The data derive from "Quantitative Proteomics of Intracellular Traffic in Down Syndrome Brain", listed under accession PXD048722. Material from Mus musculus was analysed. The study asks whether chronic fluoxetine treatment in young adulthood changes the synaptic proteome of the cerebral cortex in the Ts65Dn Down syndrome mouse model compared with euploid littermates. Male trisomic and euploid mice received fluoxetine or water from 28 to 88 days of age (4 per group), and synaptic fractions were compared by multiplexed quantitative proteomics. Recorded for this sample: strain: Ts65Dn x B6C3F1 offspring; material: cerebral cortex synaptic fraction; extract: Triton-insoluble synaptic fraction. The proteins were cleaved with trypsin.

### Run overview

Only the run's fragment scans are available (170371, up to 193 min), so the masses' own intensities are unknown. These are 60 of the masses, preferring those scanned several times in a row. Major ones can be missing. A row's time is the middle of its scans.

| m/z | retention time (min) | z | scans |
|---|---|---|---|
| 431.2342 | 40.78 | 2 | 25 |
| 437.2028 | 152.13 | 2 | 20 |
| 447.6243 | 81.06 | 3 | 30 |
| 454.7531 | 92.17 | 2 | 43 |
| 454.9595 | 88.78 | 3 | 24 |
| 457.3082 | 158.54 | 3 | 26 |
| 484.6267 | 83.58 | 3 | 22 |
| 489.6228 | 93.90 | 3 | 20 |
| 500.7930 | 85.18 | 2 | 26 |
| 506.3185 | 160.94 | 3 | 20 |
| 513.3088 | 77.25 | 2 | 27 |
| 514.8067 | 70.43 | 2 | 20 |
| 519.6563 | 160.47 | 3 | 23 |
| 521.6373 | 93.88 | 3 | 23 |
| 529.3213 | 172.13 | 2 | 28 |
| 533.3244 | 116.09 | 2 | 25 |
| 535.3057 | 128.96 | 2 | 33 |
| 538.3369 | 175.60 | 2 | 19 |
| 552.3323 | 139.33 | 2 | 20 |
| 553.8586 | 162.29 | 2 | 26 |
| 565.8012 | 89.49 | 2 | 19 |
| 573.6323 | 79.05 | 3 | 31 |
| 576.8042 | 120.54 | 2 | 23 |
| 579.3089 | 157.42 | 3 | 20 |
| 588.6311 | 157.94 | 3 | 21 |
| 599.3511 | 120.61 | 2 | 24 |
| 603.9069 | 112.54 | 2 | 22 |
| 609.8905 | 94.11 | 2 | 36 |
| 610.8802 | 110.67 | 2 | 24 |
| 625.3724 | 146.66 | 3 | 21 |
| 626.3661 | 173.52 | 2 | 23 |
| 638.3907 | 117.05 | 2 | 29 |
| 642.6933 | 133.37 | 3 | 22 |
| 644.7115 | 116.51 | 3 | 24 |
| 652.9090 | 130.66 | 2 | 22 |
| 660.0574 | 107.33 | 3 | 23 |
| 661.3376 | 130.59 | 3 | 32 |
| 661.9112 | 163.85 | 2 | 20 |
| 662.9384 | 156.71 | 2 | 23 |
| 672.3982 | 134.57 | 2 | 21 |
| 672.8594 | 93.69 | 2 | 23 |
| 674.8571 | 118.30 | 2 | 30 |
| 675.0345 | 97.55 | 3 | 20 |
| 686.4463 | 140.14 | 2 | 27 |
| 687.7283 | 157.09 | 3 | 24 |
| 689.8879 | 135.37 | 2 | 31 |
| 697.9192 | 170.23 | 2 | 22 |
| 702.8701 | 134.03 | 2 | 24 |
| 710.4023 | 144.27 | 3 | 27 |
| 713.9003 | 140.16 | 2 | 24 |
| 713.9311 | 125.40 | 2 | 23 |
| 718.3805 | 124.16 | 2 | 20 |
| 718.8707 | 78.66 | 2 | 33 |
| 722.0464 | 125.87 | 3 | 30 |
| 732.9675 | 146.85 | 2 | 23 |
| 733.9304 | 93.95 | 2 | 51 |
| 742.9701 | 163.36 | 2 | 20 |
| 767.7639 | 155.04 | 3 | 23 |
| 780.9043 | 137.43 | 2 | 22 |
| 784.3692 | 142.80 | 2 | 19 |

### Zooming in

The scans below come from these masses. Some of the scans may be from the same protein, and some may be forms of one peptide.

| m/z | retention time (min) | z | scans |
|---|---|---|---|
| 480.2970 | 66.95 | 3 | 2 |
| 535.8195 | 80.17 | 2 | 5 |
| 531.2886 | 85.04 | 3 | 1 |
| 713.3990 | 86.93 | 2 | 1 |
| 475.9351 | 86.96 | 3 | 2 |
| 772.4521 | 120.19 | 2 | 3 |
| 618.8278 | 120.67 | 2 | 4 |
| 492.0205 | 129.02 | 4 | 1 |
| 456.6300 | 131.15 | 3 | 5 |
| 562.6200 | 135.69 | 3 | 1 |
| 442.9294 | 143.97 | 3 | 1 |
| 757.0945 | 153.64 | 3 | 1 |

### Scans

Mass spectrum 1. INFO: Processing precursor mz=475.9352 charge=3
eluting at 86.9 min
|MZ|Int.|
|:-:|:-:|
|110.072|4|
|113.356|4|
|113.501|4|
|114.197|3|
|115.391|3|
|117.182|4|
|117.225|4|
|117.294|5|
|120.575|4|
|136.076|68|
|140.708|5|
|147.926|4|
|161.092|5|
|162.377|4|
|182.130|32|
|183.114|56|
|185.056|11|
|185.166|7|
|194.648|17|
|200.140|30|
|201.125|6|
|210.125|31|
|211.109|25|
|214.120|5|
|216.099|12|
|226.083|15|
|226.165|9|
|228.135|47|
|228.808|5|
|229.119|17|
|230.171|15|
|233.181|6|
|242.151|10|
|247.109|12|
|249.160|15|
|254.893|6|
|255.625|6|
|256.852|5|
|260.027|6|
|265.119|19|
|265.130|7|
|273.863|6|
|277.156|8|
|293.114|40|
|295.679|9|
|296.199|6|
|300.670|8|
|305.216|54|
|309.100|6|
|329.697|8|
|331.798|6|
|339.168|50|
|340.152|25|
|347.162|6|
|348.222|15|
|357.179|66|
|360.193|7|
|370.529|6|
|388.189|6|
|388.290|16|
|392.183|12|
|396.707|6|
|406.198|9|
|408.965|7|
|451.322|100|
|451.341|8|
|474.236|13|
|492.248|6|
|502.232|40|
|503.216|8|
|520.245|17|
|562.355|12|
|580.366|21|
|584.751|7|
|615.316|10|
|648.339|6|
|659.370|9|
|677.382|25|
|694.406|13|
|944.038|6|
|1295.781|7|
Peaks accounted for: 136.08 [imm. Y] | 200.14 [a2] | 201.13 [internal VE-28] | 210.13 [b2-18] | 211.11 [b2-17] | 214.12 [internal VN] | 226.17 [y1^2] | 228.14 [b2] | 229.12 [internal VE] | 249.16 [internal YL-28] | 265.12 [internal EY-28] | 277.16 [internal YL] | 293.11 [internal EY] | 305.22 [cleaved tag] | 339.17 [b3-18] | 340.15 [b3-17] | 357.18 [b3] | 388.19 [internal EYL-18] | 392.18 [internal VEY] | 406.20 [internal EYL] | 451.32 [y1] | 492.25 [a4] | 502.23 [b4-18] | 503.22 [b4-17] | 520.25 [b4] | 562.36 [y2-18] | 580.37 [y2] | 615.32 [b5-18] | 677.38 [y3-17] | 694.41 [y3]
Rank 1: QVEYLVNEK(+304.21)
Assignment confidence: 99%
Could also be: none in contention
Source protein: Aspartate aminotransferase, cytoplasmic (Got1, P05201)

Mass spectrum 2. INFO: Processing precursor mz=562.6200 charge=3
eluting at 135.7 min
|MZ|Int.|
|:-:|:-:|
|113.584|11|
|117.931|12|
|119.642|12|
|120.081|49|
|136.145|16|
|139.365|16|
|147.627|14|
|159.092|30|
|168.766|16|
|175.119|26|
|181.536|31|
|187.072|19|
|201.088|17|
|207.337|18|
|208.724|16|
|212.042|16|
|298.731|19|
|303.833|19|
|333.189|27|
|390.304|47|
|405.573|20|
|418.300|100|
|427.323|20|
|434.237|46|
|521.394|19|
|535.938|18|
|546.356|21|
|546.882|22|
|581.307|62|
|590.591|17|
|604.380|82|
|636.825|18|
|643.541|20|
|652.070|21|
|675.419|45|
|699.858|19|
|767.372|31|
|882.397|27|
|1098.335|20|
Peaks accounted for: 120.08 [imm. F] | 159.09 [imm. W] | 175.12 [y1] | 187.07 [internal GE] | 201.09 [internal AE] | 333.19 [y3] | 390.30 [a1] | 418.30 [b1] | 434.24 [y4] | 581.31 [y5] | 604.38 [b2] | 675.42 [b3] | 767.37 [y7] | 882.40 [y8]
Rank 1: (+304.21)-LWAEDGEFTSAR
Assignment confidence: 99%
Could also be: none in contention
Source protein: PALM2-AKAP2 fusion protein (Pakap, O54931)

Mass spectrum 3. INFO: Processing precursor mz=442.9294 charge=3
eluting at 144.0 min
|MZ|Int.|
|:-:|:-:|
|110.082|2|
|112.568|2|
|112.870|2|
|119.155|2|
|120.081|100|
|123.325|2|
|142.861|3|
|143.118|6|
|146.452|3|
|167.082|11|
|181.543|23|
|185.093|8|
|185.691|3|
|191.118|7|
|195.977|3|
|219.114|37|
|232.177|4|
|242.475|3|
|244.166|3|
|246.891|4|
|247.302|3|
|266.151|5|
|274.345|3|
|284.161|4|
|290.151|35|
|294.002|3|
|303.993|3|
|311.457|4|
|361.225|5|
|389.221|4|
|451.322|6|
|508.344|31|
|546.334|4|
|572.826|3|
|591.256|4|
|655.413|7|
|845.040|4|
Peaks accounted for: 120.08 [imm. F] | 167.08 [internal PS-18] | 185.09 [internal PS] | 191.12 [a2] | 219.11 [b2] | 266.15 [internal VPS-18] | 284.16 [internal VPS] | 290.15 [b3] | 361.23 [a4] | 389.22 [b4] | 451.32 [y1] | 508.34 [y2] | 655.41 [y3]
Rank 1: FAAVPSVFGK(+304.21)
Assignment confidence: 99%
Could also be: none in contention
Source protein: Teneurin-1 (Tenm1, Q9WTS4)

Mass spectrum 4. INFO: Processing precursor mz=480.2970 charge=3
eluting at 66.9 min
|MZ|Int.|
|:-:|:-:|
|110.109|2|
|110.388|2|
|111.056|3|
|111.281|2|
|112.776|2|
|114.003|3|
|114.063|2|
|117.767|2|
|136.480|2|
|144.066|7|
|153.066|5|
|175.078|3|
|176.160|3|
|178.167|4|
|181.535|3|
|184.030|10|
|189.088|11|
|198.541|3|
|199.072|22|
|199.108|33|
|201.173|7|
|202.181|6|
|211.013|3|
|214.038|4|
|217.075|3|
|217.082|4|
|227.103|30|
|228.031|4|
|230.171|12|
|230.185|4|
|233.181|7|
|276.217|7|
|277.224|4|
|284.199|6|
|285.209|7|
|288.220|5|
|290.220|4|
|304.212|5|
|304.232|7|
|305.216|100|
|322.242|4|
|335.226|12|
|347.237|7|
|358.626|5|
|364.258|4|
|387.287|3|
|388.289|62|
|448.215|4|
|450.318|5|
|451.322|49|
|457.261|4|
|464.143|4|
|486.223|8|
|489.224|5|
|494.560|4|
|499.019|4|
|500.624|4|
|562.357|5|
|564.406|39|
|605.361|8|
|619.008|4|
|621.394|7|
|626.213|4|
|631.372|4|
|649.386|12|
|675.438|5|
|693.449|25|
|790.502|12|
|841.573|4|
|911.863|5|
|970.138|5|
Peaks accounted for: 305.22 [cleaved tag] | 451.32 [y1] | 562.36 [b3] | 564.41 [y2] | 621.39 [a4] | 631.37 [b4-18] | 649.39 [b4] | 675.44 [y3-18] | 693.45 [y3] | 790.50 [y4]
Rank 1: (+304.21)-ISGSPEIK(+304.21)
Assignment confidence: 98%
Could also be: none in contention
Source protein: Titin (Ttn, A2ASS6)

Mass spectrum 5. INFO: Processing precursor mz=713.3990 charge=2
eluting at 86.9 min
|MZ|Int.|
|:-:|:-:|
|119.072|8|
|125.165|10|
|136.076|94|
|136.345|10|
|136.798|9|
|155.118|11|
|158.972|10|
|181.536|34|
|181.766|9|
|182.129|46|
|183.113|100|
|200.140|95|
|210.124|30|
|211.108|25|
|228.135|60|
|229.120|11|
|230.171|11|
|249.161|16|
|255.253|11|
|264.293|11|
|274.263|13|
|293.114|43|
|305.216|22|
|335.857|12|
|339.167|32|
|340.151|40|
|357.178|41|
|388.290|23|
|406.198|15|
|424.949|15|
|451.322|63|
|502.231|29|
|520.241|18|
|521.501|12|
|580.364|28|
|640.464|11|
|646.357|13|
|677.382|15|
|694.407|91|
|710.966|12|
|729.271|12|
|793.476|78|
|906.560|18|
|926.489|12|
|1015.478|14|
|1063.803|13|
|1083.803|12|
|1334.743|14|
Same neutral mass as scan 1, at another charge and at about the same time. Shared peaks include scan 1's b2, b3, b4, y1, y2 and y3.
Peaks accounted for: 136.08 [imm. Y] | 200.14 [a2] | 210.12 [b2-18] | 211.11 [b2-17] | 228.14 [b2] | 229.12 [internal VE] | 293.11 [internal EY] | 305.22 [cleaved tag] | 339.17 [b3-18] | 340.15 [b3-17] | 357.18 [b3] | 406.20 [internal EYL] | 451.32 [y1] | 502.23 [b4-18] | 520.24 [b4] | 580.36 [y2] | 677.38 [y3-17] | 694.41 [y3] | 793.48 [y4] | 906.56 [y5]
Rank 1: QVEYLVNEK(+304.21)
Assignment confidence: 99%
Could also be: none in contention
Source protein: Aspartate aminotransferase, cytoplasmic (Got1, P05201)

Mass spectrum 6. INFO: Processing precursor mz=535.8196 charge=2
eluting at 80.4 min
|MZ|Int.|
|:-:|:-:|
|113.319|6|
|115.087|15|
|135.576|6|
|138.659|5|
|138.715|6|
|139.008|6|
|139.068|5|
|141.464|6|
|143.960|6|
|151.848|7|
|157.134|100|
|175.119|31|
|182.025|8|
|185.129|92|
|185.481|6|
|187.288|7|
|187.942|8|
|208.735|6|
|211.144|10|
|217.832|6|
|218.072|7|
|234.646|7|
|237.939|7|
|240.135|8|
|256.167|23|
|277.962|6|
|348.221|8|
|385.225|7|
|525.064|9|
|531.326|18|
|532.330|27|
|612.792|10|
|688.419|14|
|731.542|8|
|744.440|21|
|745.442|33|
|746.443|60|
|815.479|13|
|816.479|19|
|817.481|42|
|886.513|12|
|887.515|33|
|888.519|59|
Peaks accounted for: no ion series assigned
Rank 1: unidentified

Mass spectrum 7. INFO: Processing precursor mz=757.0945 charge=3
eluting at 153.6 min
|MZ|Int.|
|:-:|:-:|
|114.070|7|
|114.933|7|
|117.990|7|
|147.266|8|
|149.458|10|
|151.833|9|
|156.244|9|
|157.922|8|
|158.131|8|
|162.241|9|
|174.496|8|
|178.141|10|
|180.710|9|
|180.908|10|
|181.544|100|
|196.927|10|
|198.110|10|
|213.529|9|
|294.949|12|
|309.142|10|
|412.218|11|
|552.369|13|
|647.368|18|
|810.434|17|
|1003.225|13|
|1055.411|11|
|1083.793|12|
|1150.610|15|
Peaks accounted for: 552.37 [y2] | 647.37 [b3] | 810.43 [b4] | 1150.61 [b8-18]
Rank 1: (+304.21)-NLDYVATSIHEAVTK(+304.21)
Assignment confidence: 60%
Could also be: none in contention
Source protein: Aspartate aminotransferase, cytoplasmic (Got1, P05201), if the peptide is right

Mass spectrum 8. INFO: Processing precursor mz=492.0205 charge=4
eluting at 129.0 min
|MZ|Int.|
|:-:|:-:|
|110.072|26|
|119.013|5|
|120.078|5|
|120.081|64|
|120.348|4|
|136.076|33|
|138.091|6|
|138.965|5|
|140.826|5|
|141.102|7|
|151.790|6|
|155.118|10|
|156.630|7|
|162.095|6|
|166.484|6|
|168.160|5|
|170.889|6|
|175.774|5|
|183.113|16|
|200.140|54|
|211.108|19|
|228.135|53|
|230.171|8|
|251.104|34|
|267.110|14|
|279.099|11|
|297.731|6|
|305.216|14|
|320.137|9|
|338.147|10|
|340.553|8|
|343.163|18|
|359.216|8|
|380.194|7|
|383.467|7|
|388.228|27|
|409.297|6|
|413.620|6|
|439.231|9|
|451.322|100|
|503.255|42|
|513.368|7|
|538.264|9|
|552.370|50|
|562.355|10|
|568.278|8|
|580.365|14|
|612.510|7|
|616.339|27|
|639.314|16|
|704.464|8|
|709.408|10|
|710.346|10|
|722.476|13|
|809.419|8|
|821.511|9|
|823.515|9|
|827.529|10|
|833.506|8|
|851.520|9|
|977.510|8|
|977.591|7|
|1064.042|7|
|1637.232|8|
Peaks accounted for: 110.07 [imm. H] | 136.08 [imm. Y] | 200.14 [a2] | 211.11 [b2-17] | 228.14 [b2] | 251.10 [internal DY-28] | 267.11 [internal HE] | 279.10 [internal DY] | 305.22 [cleaved tag] | 320.14 [internal HEA-18] | 338.15 [internal HEA] | 343.16 [b3] | 380.19 [internal IHE] | 439.23 [internal TSIH] | 451.32 [y1] | 552.37 [y2] | 704.46 [y4-18] | 722.48 [y4] | 833.51 [y5-18] | 851.52 [y5]
Rank 1: NLDYVATSIHEAVTK(+304.21)
Assignment confidence: 99%
Could also be: none in contention
Source protein: Aspartate aminotransferase, cytoplasmic (Got1, P05201)

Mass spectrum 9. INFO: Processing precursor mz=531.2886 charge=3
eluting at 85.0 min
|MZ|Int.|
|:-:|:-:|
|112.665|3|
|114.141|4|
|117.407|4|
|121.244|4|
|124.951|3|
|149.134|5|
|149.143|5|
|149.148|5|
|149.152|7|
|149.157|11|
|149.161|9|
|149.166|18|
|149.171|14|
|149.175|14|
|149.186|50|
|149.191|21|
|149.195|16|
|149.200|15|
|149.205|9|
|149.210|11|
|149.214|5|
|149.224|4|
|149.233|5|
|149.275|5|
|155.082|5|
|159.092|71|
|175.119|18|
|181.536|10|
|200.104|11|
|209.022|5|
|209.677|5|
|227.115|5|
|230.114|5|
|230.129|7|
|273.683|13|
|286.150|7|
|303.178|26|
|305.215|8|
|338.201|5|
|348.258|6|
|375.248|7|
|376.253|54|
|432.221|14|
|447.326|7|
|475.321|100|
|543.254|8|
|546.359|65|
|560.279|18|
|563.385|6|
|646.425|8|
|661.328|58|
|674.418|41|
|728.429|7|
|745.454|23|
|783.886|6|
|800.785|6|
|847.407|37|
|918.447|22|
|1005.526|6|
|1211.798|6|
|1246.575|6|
Peaks accounted for: 159.09 [imm. W] | 175.12 [y1] | 200.10 [internal AQ] | 230.11 [internal TQ] | 286.15 [y2-17] | 303.18 [y2] | 305.22 [cleaved tag] | 348.26 [a1] | 376.25 [b1] | 432.22 [y3] | 447.33 [a2] | 475.32 [b2] | 543.25 [y4-17] | 546.36 [b3] | 560.28 [y4] | 646.43 [a4] | 661.33 [y5] | 674.42 [b4] | 728.43 [b5-17] | 745.45 [b5] | 847.41 [y6] | 918.45 [y7]
Rank 1: (+304.21)-AVAQAWTQEQR
Assignment confidence: 99%
Could also be: none in contention
Source protein: Teneurin-1 (Tenm1, Q9WTS4)

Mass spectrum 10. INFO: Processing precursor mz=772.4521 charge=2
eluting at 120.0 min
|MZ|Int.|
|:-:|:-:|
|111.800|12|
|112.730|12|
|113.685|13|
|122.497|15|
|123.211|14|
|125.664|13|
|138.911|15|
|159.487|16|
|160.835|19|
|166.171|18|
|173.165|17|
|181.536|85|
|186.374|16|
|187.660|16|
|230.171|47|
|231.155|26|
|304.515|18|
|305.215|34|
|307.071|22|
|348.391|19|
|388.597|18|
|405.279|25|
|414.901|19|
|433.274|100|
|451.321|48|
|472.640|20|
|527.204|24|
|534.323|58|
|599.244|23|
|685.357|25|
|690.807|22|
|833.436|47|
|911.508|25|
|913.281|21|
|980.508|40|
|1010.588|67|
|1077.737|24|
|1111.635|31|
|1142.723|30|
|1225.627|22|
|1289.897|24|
Peaks accounted for: 305.22 [cleaved tag] | 405.28 [a1] | 433.27 [b1] | 451.32 [y1] | 534.32 [b2] | 833.44 [b5] | 980.51 [b6] | 1010.59 [y6] | 1111.64 [y7]
Rank 1: (+304.21)-QTPSDFLK(+304.21)
Assignment confidence: 98%
Could also be: none in contention
Source protein: U6 snRNA-associated Sm-like protein LSm6 (Lsm6, P62313)

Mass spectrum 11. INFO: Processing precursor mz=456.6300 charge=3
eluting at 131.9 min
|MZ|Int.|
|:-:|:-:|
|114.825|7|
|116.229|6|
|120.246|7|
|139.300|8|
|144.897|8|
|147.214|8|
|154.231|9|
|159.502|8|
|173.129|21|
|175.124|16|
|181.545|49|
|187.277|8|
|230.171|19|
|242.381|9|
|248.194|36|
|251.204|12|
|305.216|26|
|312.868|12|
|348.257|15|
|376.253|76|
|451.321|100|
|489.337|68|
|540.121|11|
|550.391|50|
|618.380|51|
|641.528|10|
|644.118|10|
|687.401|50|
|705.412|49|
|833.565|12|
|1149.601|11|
Peaks accounted for: 305.22 [cleaved tag] | 348.26 [a1] | 376.25 [b1] | 451.32 [y1] | 489.34 [b2] | 550.39 [y2] | 618.38 [b3] | 687.40 [b4-18] | 705.41 [b4]
Rank 1: (+304.21)-AIESLVK(+304.21)
Assignment confidence: 99%
Could also be: none in contention
Source protein: Mothers against decapentaplegic homolog 4 (Smad4, P97471)

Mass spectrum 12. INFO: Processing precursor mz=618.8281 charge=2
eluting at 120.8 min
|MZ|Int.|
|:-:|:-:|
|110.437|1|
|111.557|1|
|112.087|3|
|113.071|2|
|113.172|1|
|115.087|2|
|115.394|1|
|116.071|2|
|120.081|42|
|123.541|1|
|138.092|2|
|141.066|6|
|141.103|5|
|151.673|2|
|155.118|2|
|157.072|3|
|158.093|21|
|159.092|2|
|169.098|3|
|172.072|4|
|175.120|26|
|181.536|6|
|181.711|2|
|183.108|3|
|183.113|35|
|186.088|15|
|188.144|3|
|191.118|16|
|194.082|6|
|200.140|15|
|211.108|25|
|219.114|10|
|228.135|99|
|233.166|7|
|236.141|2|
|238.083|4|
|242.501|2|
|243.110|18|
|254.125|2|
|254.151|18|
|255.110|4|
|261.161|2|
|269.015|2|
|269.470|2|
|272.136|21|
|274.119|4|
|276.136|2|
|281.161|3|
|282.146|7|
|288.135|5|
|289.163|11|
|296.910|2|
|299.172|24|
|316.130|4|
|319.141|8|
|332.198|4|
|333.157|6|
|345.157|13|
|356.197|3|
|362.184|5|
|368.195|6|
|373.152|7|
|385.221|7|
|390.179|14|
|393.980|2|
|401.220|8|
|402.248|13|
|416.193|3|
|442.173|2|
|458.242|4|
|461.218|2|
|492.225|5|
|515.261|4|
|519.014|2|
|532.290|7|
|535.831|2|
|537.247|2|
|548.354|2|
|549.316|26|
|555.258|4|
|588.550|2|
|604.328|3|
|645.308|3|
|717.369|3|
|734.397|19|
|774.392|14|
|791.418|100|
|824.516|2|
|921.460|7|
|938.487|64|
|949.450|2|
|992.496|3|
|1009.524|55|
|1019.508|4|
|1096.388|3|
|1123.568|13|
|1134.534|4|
Peaks accounted for: no ion series assigned
Rank 1: no confident match

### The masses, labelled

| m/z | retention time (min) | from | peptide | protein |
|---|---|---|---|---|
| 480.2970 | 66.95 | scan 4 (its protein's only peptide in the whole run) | (+304.21)-ISGSPEIK(+304.21) | Ttn (rests on one peptide) |
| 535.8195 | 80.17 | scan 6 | unassigned | - |
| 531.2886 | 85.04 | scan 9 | (+304.21)-AVAQAWTQEQR | Tenm1 |
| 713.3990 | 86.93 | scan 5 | QVEYLVNEK(+304.21) | Got1 |
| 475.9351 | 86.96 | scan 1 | QVEYLVNEK(+304.21) | Got1 |
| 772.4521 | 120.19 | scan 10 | (+304.21)-QTPSDFLK(+304.21) | Lsm6 |
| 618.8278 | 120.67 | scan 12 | unassigned | - |
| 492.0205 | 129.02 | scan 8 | NLDYVATSIHEAVTK(+304.21) | Got1 |
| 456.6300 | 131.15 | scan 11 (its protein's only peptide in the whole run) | (+304.21)-AIESLVK(+304.21) | Smad4 (rests on one peptide) |
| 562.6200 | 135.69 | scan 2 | (+304.21)-LWAEDGEFTSAR | Pakap |
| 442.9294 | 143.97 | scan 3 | FAAVPSVFGK(+304.21) | Tenm1 |
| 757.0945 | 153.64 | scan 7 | (+304.21)-NLDYVATSIHEAVTK(+304.21) (uncertain) | Got1, if the peptide is right |

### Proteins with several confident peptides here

- Scans 1, 5 and 8: 2 peptides of Aspartate aminotransferase, cytoplasmic (Got1, P05201). These scans cover residues 370-378 and 397-411 of its 413 residues. Scan 7 may belong here too.
- Scans 3 and 9: 2 peptides of Teneurin-1 (Tenm1, Q9WTS4). These scans cover residues 2521-2530 and 2660-2670 of its 2731 residues.